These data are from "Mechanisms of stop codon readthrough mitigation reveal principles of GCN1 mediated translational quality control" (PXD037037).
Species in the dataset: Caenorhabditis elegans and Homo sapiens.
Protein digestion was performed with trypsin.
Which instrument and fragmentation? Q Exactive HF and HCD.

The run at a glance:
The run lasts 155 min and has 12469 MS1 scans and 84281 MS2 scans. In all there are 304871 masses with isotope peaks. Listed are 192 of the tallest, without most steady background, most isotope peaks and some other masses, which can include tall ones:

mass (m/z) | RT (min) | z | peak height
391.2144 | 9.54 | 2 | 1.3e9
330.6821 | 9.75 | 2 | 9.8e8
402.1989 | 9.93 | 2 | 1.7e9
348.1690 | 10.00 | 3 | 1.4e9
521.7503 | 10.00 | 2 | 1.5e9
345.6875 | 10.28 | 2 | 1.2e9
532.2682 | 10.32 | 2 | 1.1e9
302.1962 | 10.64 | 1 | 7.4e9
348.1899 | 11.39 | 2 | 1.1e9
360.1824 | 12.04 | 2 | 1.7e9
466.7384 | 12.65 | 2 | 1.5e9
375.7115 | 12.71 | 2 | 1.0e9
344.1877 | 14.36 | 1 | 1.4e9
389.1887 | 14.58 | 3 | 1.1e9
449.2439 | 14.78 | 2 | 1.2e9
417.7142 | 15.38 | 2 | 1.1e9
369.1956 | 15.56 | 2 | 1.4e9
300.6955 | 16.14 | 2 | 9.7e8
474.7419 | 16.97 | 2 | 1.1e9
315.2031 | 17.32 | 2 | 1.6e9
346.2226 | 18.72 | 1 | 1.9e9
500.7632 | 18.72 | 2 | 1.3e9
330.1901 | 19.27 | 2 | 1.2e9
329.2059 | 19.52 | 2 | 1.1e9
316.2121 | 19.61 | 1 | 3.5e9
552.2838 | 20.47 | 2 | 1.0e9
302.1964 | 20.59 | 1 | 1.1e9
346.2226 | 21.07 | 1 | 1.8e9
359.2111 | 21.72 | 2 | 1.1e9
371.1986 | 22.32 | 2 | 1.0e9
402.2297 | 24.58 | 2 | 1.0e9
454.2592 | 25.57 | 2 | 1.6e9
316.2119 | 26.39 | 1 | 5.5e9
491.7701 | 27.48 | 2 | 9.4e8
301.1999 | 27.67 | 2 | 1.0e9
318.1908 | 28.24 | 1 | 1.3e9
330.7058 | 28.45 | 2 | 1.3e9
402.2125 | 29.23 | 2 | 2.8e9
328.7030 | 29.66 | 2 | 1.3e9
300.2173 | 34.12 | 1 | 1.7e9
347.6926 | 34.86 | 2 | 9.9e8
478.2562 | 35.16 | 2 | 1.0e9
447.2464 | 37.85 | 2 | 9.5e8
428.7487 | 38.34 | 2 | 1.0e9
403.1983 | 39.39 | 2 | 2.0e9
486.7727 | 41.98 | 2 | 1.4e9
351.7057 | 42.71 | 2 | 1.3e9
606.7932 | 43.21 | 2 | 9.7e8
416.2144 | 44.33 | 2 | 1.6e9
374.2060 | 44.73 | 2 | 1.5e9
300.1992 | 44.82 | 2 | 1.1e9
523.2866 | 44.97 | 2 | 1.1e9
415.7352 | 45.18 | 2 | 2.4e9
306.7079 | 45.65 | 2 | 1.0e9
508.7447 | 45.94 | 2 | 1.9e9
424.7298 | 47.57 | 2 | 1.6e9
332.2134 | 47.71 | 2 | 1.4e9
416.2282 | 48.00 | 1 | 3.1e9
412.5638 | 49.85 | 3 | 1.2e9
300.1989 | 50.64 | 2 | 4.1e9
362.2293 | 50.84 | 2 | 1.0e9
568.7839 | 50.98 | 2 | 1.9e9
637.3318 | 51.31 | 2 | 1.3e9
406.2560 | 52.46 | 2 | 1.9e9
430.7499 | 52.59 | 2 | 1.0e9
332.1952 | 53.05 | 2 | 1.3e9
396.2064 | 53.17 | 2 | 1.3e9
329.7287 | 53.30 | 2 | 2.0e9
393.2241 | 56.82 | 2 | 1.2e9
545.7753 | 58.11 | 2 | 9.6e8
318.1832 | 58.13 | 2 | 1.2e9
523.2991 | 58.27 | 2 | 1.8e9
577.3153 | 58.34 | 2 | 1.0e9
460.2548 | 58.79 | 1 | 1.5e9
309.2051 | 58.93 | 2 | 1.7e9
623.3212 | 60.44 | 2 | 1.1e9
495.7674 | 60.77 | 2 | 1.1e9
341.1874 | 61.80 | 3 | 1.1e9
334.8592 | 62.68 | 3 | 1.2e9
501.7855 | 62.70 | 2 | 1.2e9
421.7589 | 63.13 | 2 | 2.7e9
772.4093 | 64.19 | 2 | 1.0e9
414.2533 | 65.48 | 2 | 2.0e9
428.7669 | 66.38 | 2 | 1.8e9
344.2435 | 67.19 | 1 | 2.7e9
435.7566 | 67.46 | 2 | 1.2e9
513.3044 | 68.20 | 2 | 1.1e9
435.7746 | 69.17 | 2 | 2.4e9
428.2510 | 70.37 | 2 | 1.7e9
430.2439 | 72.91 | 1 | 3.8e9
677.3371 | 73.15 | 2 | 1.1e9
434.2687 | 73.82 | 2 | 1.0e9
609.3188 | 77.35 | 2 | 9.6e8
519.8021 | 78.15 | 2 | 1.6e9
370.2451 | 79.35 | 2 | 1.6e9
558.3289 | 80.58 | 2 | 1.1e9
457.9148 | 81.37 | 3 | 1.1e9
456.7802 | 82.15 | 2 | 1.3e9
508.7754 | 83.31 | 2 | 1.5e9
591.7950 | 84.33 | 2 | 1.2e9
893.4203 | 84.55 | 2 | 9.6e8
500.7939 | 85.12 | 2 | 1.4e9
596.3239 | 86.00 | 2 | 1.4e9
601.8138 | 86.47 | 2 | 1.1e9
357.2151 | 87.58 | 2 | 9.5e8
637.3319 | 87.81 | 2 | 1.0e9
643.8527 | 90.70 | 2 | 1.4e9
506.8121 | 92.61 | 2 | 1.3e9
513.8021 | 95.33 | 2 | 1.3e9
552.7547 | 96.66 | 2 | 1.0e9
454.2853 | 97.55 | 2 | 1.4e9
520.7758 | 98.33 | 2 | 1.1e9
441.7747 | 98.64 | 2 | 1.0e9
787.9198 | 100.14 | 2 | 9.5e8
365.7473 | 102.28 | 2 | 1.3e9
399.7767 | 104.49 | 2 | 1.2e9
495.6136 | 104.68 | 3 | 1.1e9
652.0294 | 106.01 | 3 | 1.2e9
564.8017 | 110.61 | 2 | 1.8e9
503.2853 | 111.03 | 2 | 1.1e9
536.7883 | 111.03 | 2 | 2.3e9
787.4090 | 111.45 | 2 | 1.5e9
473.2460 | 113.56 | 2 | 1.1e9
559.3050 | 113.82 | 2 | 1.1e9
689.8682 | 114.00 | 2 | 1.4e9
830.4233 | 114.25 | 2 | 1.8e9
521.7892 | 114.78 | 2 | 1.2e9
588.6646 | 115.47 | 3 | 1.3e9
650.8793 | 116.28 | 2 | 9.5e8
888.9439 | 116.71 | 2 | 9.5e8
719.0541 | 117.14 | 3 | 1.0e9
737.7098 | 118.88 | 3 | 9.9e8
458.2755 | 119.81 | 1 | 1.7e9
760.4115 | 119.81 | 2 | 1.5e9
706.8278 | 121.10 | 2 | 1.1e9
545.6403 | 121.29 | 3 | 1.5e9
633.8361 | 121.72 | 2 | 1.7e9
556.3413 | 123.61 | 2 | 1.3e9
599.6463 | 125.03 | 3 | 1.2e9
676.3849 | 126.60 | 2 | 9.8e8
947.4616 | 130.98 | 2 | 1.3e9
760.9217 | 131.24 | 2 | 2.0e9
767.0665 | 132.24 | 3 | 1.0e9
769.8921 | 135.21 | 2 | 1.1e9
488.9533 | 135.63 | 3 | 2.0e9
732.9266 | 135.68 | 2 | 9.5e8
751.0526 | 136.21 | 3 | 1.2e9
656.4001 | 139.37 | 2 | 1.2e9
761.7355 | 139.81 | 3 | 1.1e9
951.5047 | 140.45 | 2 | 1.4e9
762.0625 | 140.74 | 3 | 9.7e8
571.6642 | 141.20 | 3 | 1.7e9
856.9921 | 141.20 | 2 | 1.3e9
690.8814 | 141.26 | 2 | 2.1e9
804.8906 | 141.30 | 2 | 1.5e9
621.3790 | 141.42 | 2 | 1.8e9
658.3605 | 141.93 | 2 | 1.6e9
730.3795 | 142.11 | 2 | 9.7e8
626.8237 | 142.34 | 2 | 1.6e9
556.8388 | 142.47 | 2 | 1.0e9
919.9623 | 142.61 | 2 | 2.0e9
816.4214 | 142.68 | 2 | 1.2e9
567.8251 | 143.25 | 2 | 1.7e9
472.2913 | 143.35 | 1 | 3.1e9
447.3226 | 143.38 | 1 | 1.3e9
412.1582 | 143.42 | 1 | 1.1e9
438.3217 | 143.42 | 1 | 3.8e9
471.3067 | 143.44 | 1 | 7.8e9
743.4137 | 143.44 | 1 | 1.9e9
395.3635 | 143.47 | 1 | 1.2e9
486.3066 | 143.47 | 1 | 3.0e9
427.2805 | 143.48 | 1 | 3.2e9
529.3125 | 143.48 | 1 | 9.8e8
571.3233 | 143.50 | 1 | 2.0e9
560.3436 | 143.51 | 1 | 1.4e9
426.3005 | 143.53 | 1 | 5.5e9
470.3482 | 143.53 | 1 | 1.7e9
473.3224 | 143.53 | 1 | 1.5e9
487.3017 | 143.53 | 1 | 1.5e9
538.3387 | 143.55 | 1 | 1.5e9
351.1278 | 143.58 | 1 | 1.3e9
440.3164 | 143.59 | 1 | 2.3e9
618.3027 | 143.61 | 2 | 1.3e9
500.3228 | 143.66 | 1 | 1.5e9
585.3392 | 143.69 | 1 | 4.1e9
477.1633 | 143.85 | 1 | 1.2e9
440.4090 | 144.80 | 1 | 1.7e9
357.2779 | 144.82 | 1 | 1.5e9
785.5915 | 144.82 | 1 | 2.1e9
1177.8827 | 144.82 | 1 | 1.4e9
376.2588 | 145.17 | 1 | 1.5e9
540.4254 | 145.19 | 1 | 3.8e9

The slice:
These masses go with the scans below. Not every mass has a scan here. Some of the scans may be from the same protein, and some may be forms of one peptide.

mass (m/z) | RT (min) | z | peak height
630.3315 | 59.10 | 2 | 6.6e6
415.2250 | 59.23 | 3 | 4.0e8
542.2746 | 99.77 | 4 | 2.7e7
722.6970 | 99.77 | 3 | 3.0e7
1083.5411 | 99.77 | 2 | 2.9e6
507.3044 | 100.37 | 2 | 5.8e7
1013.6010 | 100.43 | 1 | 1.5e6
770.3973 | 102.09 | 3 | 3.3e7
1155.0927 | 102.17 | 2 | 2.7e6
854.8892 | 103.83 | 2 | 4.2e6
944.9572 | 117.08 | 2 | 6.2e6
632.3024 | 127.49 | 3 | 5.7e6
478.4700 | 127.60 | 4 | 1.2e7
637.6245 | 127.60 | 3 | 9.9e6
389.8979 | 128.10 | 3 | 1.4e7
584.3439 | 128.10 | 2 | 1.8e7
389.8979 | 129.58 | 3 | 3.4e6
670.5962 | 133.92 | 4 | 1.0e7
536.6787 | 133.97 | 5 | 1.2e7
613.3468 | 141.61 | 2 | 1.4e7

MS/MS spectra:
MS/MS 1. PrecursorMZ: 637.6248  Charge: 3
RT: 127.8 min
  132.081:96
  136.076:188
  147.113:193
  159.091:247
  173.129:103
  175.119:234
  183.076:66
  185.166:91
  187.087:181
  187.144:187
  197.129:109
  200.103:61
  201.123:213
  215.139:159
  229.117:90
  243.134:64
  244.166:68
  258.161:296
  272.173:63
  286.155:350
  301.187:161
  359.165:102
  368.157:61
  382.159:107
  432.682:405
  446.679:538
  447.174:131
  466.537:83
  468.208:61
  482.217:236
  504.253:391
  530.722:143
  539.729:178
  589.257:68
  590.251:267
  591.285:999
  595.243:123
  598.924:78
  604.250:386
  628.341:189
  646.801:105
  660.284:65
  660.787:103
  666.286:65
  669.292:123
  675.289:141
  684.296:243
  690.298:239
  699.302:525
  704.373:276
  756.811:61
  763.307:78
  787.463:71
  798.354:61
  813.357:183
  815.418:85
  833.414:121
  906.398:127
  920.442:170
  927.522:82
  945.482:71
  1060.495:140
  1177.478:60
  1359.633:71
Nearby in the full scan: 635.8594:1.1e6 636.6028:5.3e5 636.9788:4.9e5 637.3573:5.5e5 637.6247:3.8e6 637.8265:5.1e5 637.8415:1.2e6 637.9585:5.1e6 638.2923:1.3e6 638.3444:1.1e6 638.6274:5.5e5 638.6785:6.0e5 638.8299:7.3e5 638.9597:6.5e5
Fragment ions:
ion	m/z
y1	175.119
y5	504.253
y6	591.285
y7	704.373
y8	833.414
y9	920.442
y14++	756.811
y15++	813.357
y16++	906.398
b2	286.155
b6	763.307
y3-NH3	359.165
a2	258.161
Imm-W	159.091
Sequences that fit:
#1 VWLDPNEVSEISGANSR and a calcium ion in place of two protons (+37.947 Da), position not fixed by the fragments, 90%

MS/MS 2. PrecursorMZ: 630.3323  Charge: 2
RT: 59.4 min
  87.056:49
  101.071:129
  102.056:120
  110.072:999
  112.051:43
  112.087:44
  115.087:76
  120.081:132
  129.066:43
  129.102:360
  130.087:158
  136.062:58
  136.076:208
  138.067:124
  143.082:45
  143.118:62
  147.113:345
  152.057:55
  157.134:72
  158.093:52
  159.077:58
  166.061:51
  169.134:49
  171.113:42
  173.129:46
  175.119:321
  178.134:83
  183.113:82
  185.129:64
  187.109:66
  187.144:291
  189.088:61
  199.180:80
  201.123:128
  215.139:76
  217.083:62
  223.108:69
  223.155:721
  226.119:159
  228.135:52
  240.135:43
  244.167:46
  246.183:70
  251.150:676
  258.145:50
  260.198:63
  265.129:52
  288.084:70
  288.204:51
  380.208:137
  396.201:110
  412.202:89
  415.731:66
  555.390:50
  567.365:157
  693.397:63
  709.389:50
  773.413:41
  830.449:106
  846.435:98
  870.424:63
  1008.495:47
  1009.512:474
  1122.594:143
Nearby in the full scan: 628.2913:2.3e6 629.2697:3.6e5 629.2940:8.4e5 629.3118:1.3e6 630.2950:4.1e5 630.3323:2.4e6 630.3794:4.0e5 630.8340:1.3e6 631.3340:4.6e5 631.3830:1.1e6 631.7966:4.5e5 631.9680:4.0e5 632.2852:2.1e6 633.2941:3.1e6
Fragment ions: no assignments
Sequences that fit: no peptide assigned

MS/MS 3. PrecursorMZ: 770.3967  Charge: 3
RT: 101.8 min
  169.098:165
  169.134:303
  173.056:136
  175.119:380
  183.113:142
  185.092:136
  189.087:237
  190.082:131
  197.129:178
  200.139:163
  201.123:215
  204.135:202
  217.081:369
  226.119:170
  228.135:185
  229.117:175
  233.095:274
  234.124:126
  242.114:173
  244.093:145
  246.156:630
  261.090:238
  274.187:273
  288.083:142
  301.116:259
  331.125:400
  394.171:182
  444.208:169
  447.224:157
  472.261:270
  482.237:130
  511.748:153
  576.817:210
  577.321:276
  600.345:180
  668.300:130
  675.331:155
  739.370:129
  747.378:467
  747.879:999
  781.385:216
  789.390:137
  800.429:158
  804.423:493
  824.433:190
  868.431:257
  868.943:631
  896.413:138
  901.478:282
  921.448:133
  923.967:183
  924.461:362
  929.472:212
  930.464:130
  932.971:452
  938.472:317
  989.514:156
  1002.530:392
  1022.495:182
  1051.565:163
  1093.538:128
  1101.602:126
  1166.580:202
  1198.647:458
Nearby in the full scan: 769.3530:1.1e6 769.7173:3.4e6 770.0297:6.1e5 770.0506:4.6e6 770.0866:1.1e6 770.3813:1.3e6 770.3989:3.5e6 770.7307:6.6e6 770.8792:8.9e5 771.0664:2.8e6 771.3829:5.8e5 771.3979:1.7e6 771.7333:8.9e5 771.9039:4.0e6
Fragment ions:
ion	m/z
y1	175.119
y2	246.156
y9	901.478
y10	1002.530
y11	1101.602
y12	1198.647
b5	482.237
b7	668.300
b8	781.385
b9	868.431
b19++	868.943
b10-H2O	921.448
b11-H2O	1022.495
b11-H2O++	511.748
b12-H2O	1093.538
TGGD internal	331.125
Sequences that fit:
#1 VAHSSEGLSATAPVTGGDVLVDAR, 90%

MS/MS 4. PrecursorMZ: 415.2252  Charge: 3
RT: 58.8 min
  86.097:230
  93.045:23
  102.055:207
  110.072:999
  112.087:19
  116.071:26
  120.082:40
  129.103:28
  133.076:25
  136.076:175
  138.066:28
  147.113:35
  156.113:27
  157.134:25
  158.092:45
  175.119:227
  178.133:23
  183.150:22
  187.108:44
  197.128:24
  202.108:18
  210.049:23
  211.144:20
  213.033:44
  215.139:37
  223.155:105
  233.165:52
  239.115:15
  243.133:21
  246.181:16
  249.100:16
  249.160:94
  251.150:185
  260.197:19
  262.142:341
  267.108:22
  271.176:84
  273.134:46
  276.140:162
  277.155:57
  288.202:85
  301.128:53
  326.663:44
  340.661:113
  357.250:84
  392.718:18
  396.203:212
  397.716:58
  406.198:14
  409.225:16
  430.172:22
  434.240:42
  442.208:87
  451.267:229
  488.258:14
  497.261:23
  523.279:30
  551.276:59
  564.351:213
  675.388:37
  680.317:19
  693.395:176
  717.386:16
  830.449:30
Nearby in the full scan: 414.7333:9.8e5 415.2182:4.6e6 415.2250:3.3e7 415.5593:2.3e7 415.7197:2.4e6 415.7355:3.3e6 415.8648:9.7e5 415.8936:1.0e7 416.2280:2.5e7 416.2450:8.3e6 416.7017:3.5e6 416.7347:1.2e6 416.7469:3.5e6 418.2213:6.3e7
Fragment ions:
ion	m/z
y1	175.119
y2	288.202
y3	451.267
y4	564.351
y5	693.395
y6	830.449
y7++	497.261
b2	251.150
b4	551.276
b4++	276.140
b5	680.317
b5++	340.661
y1-NH3	158.092
y2-NH3	271.176
y3-NH3	434.240
y5-H2O	675.388
y7-H2O++	488.258
b3-H2O	396.203
a2	223.155
a4	523.279
precursor-H2O+++	409.225
EL-CO internal	215.139
HE-CO internal	239.115
EL internal	243.133
HE-H2O internal	249.100
LY-CO internal	249.160
HE internal	267.108
YH-CO internal	273.134
LY internal	277.155
YH internal	301.128
ELY internal	406.198
YHE internal	430.172
Imm-L/I	86.097
Imm-E	102.055
Imm-H	110.072
Imm-R-NH3	112.087
Imm-Y	136.076
Sequences that fit:
#1 HLYHELYLR, 99%

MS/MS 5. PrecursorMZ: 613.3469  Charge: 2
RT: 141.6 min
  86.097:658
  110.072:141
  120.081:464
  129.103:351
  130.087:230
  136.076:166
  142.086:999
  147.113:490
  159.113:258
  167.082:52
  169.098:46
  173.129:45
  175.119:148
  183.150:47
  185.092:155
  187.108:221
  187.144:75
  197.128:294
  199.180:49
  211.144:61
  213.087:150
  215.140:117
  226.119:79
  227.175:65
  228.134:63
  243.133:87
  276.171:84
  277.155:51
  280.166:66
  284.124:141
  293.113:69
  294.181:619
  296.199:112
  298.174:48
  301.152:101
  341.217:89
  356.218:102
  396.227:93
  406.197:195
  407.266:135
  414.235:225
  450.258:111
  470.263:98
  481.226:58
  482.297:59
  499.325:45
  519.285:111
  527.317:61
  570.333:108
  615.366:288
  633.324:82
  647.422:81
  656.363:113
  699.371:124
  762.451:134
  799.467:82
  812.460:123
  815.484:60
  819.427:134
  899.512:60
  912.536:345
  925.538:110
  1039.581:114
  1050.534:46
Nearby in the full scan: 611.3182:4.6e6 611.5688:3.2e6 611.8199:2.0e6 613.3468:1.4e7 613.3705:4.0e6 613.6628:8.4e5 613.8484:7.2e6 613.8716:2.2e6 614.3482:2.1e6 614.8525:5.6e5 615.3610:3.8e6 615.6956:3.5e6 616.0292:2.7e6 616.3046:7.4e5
Fragment ions:
ion	m/z
y1	147.113
y2	294.181
y3	407.266
y4	570.333
y5	699.371
y6	812.460
y7	925.538
y8	1039.581
b2	301.152
b3	414.235
b4	527.317
b5	656.363
b6	819.427
y1-H2O	129.103
y1-NH3	130.087
y2-H2O	276.171
y2-NH3	277.155
b2-NH3	284.124
b3-H2O	396.227
a1	159.113
a4	499.325
LI-CO internal	199.180
IE-CO internal	215.140
LI internal	227.175
NL internal	228.134
IE internal	243.133
EY internal	293.113
NLI internal	341.217
LIE internal	356.218
IEY internal	406.197
NLIE internal	470.263
LIEY internal	519.285
Imm-L/I	86.097
Imm-F	120.081
Imm-Y	136.076
Sequences that fit:
#1 K(+58.01)NLIEYIFK, 75%

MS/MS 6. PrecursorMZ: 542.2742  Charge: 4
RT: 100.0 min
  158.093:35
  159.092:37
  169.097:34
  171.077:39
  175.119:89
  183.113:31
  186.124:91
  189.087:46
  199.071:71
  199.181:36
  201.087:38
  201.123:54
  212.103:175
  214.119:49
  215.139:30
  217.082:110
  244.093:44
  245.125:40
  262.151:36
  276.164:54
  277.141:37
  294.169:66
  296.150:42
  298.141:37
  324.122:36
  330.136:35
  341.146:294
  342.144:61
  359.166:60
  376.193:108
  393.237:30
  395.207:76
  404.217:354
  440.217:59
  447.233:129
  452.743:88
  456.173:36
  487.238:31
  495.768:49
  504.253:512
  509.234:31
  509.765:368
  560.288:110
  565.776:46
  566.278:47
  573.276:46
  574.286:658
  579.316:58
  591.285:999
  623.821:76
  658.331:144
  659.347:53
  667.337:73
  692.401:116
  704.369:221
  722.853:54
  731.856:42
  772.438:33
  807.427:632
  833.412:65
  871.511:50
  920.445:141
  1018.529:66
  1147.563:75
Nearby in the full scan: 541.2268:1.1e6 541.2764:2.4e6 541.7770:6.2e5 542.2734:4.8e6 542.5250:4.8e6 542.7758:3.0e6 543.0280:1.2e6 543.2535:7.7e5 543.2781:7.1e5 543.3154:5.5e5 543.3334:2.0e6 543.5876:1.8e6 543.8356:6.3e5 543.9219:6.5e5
Relative to scan 1, this peptide measures about 255.22 Da heavier. Recurring here: that scan's y1, y5, y6, y7, y8 and y9. Shifted by that mass: scan 1's b6 to 1018.529 (b8 here).
Fragment ions:
ion	m/z
y1	175.119
y2	262.151
y3	376.193
y4	447.233
y5	504.253
y6	591.285
y6++	296.150
y7	704.369
y8	833.412
y9	920.445
b2	294.169
b3	393.237
b4	579.316
b5	692.401
b6	807.427
b6++	404.217
b7++	452.743
b8	1018.529
b8++	509.765
b9	1147.563
b9++	574.286
b10++	623.821
b11++	667.337
b12++	731.856
y1-NH3	158.093
y2-NH3	245.125
y3-NH3	359.166
y6-H2O	573.276
b2-NH3	277.141
b6-H2O++	395.207
b9-NH3++	565.776
b11-H2O++	658.331
b12-H2O++	722.853
IS-H2O internal	183.113
SE-CO internal	189.087
SE-H2O internal	199.071
IS internal	201.123
PN internal	212.103
SE internal	217.082
NE internal	244.093
PNE internal	341.146
LDPN internal	440.217
DPNE internal	456.173
Imm-W	159.092
b9-NH3++ isotope	566.278
Sequences that fit:
#1 HRVWLDPNEVSEISGANSR, 99%

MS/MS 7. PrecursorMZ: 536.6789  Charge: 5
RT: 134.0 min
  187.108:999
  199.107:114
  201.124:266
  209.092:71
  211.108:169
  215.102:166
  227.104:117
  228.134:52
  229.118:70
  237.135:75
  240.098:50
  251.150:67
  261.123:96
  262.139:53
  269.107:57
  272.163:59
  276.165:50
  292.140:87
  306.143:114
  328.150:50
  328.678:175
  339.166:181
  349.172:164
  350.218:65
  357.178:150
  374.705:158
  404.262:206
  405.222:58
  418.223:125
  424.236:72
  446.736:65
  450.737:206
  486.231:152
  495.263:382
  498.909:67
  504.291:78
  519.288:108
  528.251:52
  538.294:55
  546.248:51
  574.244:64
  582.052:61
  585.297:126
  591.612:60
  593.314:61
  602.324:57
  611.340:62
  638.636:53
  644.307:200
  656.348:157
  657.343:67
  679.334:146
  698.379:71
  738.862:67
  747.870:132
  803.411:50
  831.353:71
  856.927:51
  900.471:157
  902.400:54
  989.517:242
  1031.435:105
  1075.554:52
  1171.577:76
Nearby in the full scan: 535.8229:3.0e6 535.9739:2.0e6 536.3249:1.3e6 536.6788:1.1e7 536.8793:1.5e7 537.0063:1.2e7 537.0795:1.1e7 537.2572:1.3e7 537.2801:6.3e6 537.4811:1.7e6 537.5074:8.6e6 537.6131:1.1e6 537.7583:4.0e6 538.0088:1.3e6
Fragment ions:
ion	m/z
y2	262.139
y3	349.172
y4	486.231
y5	585.297
y6	698.379
y7++	418.223
y8++	446.736
y9	989.517
y9++	495.263
y13++	738.862
y15++	856.927
b2	229.118
b3	357.178
b11++	602.324
b2-H2O	211.108
b3-H2O	339.166
b11-H2O++	593.314
a2	201.124
PGH internal	292.140
PET internal	328.150
IHV internal	350.218
PGHI internal	405.222
PGHIV internal	504.291
PETGII internal	611.340
Sequences that fit:
#1 EVQPETGIIHVVEQMPGHIVHSDK, 99%
Likely interfering peptide: DVSAFMHWAAEPFHDTRK, 4+, precursor 537.01. Ions: b2 215.102, y3 404.262, y4 519.288, y5 656.348, y6 803.411, y7 900.471, y10 1171.577

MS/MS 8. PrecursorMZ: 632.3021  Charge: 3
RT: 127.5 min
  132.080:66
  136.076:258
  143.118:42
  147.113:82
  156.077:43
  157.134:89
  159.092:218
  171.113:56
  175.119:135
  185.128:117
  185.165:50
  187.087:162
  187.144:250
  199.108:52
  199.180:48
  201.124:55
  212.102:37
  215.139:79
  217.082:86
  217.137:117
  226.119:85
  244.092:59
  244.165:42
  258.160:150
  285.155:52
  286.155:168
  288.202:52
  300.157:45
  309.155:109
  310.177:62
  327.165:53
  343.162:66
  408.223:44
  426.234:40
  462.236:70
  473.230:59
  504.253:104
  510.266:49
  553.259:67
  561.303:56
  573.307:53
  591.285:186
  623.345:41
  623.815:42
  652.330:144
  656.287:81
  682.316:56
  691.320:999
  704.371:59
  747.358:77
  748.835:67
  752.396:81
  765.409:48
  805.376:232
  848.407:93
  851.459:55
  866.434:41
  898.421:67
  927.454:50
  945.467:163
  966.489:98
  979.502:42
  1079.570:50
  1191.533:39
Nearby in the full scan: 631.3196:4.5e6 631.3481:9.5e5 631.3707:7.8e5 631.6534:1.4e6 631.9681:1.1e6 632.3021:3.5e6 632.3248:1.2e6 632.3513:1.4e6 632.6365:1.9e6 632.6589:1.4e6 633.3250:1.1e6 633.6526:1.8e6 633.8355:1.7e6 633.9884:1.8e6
Relative to scan 1, the neutral mass is about 15.97 Da lighter. Shared peaks include scan 1's b2, y1, y5, y6 and y7. Shifted by that mass, divided by the ion's charge: that scan's y14++ to 748.835, y15++ to 805.376, y16++ to 898.421.
Fragment ions:
ion	m/z
y1	175.119
y5	504.253
y6	591.285
y7	704.371
y10++	510.266
y13++	691.320
y14++	748.835
y15++	805.376
y16++	898.421
b2	286.155
b10	1191.533
y13-H2O++	682.316
a2	258.160
Imm-W	159.092
Sequences that fit:
#1 VWLDPNEVSEISGANSR with a sodium ion in place of a proton (+21.982 Da); the site is not settled, 90%

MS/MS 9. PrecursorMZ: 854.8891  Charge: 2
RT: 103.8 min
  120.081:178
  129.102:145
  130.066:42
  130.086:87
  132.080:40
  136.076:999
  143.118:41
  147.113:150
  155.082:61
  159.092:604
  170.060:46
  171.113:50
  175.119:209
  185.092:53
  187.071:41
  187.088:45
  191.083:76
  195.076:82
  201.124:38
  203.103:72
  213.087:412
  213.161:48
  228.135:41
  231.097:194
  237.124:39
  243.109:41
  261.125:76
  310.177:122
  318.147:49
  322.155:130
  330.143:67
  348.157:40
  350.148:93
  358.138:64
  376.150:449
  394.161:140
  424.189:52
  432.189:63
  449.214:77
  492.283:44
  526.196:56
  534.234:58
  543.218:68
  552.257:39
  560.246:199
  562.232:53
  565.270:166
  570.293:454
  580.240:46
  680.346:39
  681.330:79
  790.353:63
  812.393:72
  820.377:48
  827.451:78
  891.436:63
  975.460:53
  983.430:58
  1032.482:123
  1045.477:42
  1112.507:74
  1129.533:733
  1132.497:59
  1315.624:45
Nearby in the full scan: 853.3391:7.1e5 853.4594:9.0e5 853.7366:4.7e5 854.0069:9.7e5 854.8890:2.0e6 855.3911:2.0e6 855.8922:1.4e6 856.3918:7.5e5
Fragment ions:
ion	m/z
y1	147.113
y2	310.177
y4	570.293
y6	812.393
y7	975.460
y8	1032.482
y9	1129.533
y9++	565.270
y10	1315.624
b2	231.097
b3	394.161
b4	580.240
y1-H2O	129.102
y1-NH3	130.086
y5-NH3	681.330
y9-NH3	1112.507
b2-H2O	213.087
b3-H2O	376.150
b4-H2O	562.232
a2	203.103
PG internal	155.082
NQ internal	243.109
PY internal	261.125
PGY internal	318.147
YW-CO internal	322.155
YW internal	350.148
PYY internal	424.189
PGYN internal	432.189
PGYNQ internal	560.246
Imm-Y	136.076
Imm-W	159.092
Sequences that fit:
#1 ETYWPGYNQPYYK, 99%

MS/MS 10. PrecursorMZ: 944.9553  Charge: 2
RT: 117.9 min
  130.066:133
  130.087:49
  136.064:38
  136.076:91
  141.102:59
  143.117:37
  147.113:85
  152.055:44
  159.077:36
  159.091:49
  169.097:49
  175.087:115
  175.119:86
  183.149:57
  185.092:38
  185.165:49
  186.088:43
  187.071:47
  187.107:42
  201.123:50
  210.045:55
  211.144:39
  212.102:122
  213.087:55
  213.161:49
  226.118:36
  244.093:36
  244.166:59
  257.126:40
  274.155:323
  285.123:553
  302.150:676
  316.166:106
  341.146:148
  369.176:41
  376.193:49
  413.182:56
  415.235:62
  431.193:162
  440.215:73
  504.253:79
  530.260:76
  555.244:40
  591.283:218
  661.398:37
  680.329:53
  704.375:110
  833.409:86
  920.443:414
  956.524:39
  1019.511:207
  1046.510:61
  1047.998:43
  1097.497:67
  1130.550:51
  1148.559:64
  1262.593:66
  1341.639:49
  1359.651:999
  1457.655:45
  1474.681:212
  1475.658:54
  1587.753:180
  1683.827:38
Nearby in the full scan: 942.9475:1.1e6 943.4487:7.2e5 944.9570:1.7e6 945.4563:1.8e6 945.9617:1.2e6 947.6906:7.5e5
Compared with scan 8, this peptide measures about 5.99 Da lighter. The peaks in common include scan 8's y1, y5, y6 and y7.
Fragment ions:
ion	m/z
y1	175.119
y3	376.193
y5	504.253
y6	591.283
y7	704.375
y8	833.409
y9	920.443
y10	1019.511
y11	1148.559
y12	1262.593
y13	1359.651
y13++	680.329
y14	1474.681
y15	1587.753
b2	302.150
b3	415.235
b4	530.260
y11-H2O	1130.550
y13-H2O	1341.639
y14-NH3	1457.655
a2	274.155
VS-H2O internal	169.097
DP-CO internal	185.092
AN internal	186.088
VS internal	187.107
IS internal	201.123
PN internal	212.102
DP internal	213.087
NE internal	244.093
W(+15.99)L internal	316.166
PNE internal	341.146
W(+15.99)LD internal	431.193
LDPN internal	440.215
Imm-W	159.091
Sequences that fit:
#1 VW(+15.99)LDPNEVSEISGANSR, 75%

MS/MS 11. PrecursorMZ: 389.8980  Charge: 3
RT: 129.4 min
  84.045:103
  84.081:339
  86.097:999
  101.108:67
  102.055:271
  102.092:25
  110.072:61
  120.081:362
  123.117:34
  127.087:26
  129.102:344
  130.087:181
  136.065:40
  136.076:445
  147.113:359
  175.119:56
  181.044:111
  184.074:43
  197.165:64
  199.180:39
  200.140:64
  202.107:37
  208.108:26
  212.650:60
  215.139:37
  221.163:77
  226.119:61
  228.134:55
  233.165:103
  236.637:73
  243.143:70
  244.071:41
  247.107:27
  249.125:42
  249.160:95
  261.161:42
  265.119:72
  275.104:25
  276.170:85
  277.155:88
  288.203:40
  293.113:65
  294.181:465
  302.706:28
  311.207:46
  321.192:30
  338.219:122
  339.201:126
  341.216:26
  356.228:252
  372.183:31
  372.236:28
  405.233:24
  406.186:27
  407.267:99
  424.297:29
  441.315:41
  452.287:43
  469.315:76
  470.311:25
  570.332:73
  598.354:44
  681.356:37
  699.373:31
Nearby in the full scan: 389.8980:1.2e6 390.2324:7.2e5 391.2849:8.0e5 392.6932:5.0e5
Fragment ions:
ion	m/z
y1	147.113
y2	294.181
y3	407.267
y4	570.332
y5	699.373
b2	243.143
b3	356.228
b4	469.315
b5	598.354
y1-H2O	129.102
y1-NH3	130.087
y2-H2O	276.170
y2-NH3	277.155
y5-H2O	681.356
b2-NH3	226.119
b3-H2O	338.219
b3-NH3	339.201
b4-NH3	452.287
a1	101.108
a4	441.315
NL-CO internal	200.140
NL internal	228.134
IF-CO internal	233.165
IF internal	261.161
EY-CO internal	265.119
EY-H2O internal	275.104
EY internal	293.113
NLI internal	341.216
Imm-E-H2O	84.045
Imm-K-NH3	84.081
Imm-L/I	86.097
Imm-E	102.055
Imm-F	120.081
Imm-Y	136.076
Sequences that fit:
#1 KNLIEYIFK, 99%

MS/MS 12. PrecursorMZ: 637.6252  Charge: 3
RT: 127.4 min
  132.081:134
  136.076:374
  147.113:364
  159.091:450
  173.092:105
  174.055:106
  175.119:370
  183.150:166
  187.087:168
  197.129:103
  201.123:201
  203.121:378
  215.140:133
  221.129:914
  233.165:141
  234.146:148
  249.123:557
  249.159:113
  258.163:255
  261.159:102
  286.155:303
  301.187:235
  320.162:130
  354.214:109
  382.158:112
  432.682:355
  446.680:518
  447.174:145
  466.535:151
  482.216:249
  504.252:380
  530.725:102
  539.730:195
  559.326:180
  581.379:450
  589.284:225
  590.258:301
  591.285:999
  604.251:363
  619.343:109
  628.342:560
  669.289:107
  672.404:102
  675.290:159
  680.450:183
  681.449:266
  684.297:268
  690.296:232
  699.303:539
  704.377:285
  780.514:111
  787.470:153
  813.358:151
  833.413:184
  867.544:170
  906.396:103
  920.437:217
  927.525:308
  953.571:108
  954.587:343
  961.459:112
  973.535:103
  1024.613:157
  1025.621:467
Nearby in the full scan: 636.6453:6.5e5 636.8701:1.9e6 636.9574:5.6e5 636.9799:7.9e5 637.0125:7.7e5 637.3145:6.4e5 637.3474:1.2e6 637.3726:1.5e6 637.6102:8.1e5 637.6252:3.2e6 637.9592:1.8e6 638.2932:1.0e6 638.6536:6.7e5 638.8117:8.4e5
Same precursor as scan 1 and at about the same time. Recurring here: scan 1's b2, y1, y5, y6, y8, y9, y15++ and y16++.
Fragment ions:
ion	m/z
y1	175.119
y5	504.252
y6	591.285
y8	833.413
y9	920.437
y15++	813.358
y16++	906.396
b2	286.155
a2	258.163
Imm-W	159.091
Sequences that fit:
#1 VWLDPNEVSEISGANSR + a calcium ion in place of two protons (+37.947 Da) (site open), 90%

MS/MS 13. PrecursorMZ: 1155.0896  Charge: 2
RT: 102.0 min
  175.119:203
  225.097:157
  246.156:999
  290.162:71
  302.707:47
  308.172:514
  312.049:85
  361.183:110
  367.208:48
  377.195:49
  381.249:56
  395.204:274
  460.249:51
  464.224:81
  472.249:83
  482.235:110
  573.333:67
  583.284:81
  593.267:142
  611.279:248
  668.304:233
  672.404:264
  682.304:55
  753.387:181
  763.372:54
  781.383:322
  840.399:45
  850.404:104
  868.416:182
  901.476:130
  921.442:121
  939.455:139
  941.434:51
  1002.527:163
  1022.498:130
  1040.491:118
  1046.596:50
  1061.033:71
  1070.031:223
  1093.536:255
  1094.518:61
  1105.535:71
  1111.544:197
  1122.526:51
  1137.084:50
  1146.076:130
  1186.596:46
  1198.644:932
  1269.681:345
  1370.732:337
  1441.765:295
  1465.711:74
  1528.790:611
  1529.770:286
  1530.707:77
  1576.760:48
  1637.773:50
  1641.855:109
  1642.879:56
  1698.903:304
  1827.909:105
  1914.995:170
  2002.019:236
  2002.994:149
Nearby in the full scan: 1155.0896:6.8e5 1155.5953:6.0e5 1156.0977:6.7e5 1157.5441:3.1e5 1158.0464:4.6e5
Same neutral mass as scan 3, at another charge and at about the same time. Recurring here: that scan's b7, b8, b9, y1, y2, y9, y10 and y12.
Fragment ions:
ion	m/z
y1	175.119
y2	246.156
y3	361.183
y4	460.249
y5	573.333
y6	672.404
y9	901.476
y10	1002.527
y12	1198.644
y13	1269.681
y14	1370.732
y15	1441.765
y16	1528.790
y18	1698.903
y20	1914.995
y21	2002.019
y22++	1070.031
b3	308.172
b4	395.204
b5	482.235
b6	611.279
b7	668.304
b8	781.383
b9	868.416
b10	939.455
b11	1040.491
b12	1111.544
b16	1465.711
b18	1637.773
y22-H2O++	1061.033
b3-H2O	290.162
b4-H2O	377.195
b5-H2O	464.224
b6-H2O	593.267
b8-H2O	763.372
b9-H2O	850.404
b10-H2O	921.442
b11-H2O	1022.498
b12-H2O	1093.536
a4	367.208
a6	583.284
a8	753.387
precursor-H2O++	1146.076
HS internal	225.097
Sequences that fit:
#1 VAHSSEGLSATAPVTGGDVLVDAR, 99%

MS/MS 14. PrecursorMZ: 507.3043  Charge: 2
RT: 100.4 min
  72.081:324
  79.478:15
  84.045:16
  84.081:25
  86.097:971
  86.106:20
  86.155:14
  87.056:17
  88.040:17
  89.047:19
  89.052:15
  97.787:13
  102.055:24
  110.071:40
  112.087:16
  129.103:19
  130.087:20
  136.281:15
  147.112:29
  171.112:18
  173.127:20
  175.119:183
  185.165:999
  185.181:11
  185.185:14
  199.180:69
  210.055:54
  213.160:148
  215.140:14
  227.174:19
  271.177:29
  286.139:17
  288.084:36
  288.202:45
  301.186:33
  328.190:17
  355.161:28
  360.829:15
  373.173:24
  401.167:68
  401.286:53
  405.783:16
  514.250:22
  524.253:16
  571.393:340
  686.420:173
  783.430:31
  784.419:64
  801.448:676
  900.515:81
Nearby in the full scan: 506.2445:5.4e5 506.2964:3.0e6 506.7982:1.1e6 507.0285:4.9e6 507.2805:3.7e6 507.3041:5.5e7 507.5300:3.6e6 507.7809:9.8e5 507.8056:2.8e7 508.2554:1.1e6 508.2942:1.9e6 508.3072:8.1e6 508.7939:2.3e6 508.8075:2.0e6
Fragment ions:
ion	m/z
y1	175.119
y2	288.202
y3	401.286
y5	571.393
y6	686.420
y7	801.448
y8	900.515
b2	213.160
b3	328.190
y2-NH3	271.177
y7-H2O	783.430
y7-NH3	784.419
a2	185.165
GL internal	171.112
LI-CO internal	199.180
LI internal	227.174
DGL internal	286.139
N(+0.98)DG internal	288.084
N(+0.98)DGL internal	401.167
Imm-V	72.081
Imm-L/I	86.097
Imm-D	88.040
Imm-R-NH3	112.087
Sequences that fit:
#1 LVN(+0.98)DGLIIR, 99%

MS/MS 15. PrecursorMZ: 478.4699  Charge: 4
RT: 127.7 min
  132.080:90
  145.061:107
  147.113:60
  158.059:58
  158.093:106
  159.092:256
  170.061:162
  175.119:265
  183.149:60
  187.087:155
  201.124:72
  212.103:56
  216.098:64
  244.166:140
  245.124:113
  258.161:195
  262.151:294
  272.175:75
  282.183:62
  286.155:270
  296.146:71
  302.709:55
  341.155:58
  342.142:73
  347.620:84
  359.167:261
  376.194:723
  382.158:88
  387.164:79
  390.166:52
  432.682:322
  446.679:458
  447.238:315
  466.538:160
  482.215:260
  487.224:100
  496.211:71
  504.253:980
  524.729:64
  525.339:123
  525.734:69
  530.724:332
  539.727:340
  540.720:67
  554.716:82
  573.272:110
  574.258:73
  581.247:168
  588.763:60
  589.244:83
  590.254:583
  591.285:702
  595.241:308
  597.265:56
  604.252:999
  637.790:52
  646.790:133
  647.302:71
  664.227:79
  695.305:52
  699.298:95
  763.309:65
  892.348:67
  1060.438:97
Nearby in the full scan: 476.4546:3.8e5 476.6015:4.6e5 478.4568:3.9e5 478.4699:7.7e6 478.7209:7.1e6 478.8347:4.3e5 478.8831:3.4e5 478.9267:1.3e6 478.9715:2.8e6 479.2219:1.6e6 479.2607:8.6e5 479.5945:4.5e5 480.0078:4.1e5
The same neutral mass as scan 1, at another charge and at about the same time. A modification may sit on another residue here, which would move the fragments between the two sites. Shared peaks include that scan's b2, y1, y5 and y6.
Fragment ions:
ion	m/z
y1	175.119
y2	262.151
y3	376.194
y5	504.253
y6	591.285
y6++	296.146
y13++	699.298
b2	286.155
b7	892.348
y1-NH3	158.093
y2-NH3	245.124
y3-NH3	359.167
y5-NH3	487.224
y6-H2O	573.272
y6-NH3	574.258
b9-H2O	1060.438
a2	258.161
SG internal	145.061
IS internal	201.124
PN internal	212.103
SGA internal	216.098
Imm-W	159.092
Sequences that fit:
#1 VWLDPNEVSEISGANSR and a calcium ion in place of two protons (+37.947 Da), position not fixed by the fragments, 90%

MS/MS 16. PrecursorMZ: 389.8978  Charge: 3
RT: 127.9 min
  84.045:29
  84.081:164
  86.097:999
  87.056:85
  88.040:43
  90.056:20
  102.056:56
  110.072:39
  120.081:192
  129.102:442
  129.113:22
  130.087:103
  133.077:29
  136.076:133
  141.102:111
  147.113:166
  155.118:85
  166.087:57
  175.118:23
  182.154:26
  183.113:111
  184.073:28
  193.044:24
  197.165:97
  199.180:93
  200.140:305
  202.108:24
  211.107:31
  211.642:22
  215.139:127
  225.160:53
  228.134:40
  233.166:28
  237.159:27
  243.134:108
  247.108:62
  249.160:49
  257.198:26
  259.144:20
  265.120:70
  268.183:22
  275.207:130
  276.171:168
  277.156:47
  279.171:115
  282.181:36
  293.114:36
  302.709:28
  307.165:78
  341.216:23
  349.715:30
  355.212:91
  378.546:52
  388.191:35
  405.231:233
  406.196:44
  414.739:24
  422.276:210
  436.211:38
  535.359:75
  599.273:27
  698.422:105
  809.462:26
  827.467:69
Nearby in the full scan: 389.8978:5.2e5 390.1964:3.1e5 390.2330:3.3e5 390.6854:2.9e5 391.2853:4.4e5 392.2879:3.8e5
Fragment ions:
ion	m/z
y1	147.113
y2	275.207
y3	422.276
y3++	211.642
y4	535.359
y4++	268.183
y5	698.422
y5++	349.715
y6	827.467
b2	228.134
b3	341.216
y1-H2O	129.102
y1-NH3	130.087
y2-H2O	257.198
y6-H2O	809.462
y6-H2O++	405.231
b2-NH3	211.107
a1	87.056
a2	200.140
IE-CO internal	215.139
IE internal	243.134
YI-CO internal	249.160
EY-CO internal	265.120
FK internal	276.171
YI internal	277.156
EY internal	293.114
IEY internal	406.196
Imm-E-H2O	84.045
Imm-K-NH3	84.081
Imm-L/I	86.097
Imm-E	102.056
Imm-F	120.081
Imm-Y	136.076
Sequences that fit:
#1 NLIEYIFKK, 99%

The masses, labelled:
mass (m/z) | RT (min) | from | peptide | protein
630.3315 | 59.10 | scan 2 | no label | -
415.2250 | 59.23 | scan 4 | HLYHELYLR | rpl-19
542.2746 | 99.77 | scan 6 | HRVWLDPNEVSEISGANSR | rpl-19
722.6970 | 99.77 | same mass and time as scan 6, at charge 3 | HRVWLDPNEVSEISGANSR | rpl-19
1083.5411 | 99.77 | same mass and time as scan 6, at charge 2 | HRVWLDPNEVSEISGANSR | rpl-19
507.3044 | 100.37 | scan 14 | LVN(+0.98)DGLIIR | rpl-19
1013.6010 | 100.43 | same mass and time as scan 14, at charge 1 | LVN(+0.98)DGLIIR | rpl-19
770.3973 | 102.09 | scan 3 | VAHSSEGLSATAPVTGGDVLVDAR | fat-1
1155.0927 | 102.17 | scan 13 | VAHSSEGLSATAPVTGGDVLVDAR | fat-1
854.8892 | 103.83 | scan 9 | ETYWPGYNQPYYK | Y37D8A.2
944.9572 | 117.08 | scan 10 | VW(+15.99)LDPNEVSEISGANSR (uncertain) | rpl-19, if the peptide is right
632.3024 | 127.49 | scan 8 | VWLDPNEVSEISGANSR and a sodium ion in place of a proton (+21.982 Da), position not fixed by the fragments | rpl-19
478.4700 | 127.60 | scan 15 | VWLDPNEVSEISGANSR with a calcium ion in place of two protons (+37.947 Da) (unlocalised) | rpl-19
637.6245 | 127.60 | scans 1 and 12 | VWLDPNEVSEISGANSR, carrying a calcium ion in place of two protons (+37.947 Da) at an undetermined site | rpl-19
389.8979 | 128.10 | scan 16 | NLIEYIFKK | rpl-19
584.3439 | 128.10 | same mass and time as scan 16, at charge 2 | NLIEYIFKK | rpl-19
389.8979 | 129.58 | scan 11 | KNLIEYIFK | rpl-19
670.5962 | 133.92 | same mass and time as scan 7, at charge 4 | EVQPETGIIHVVEQMPGHIVHSDK | Y37D8A.2
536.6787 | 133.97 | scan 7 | EVQPETGIIHVVEQMPGHIVHSDK | Y37D8A.2
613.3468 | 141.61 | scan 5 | K(+58.01)NLIEYIFK (uncertain) | rpl-19, if the peptide is right

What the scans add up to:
- Scans 1, 4, 6, 8, 11, 12, 14, 15 and 16: 6 peptides of Large ribosomal subunit protein eL19 (rpl-19, O02639). These scans cover residues 20-38, 44-52, 118-126 and 136-145 of its 198 residues. Scans 5 and 10 may belong here too.
- Scans 7 and 9: 2 peptides of Putative phospholipase B-like 1 (Y37D8A.2, Q9XWV2). These scans cover residues 349-372 and 379-391 of its 571 residues.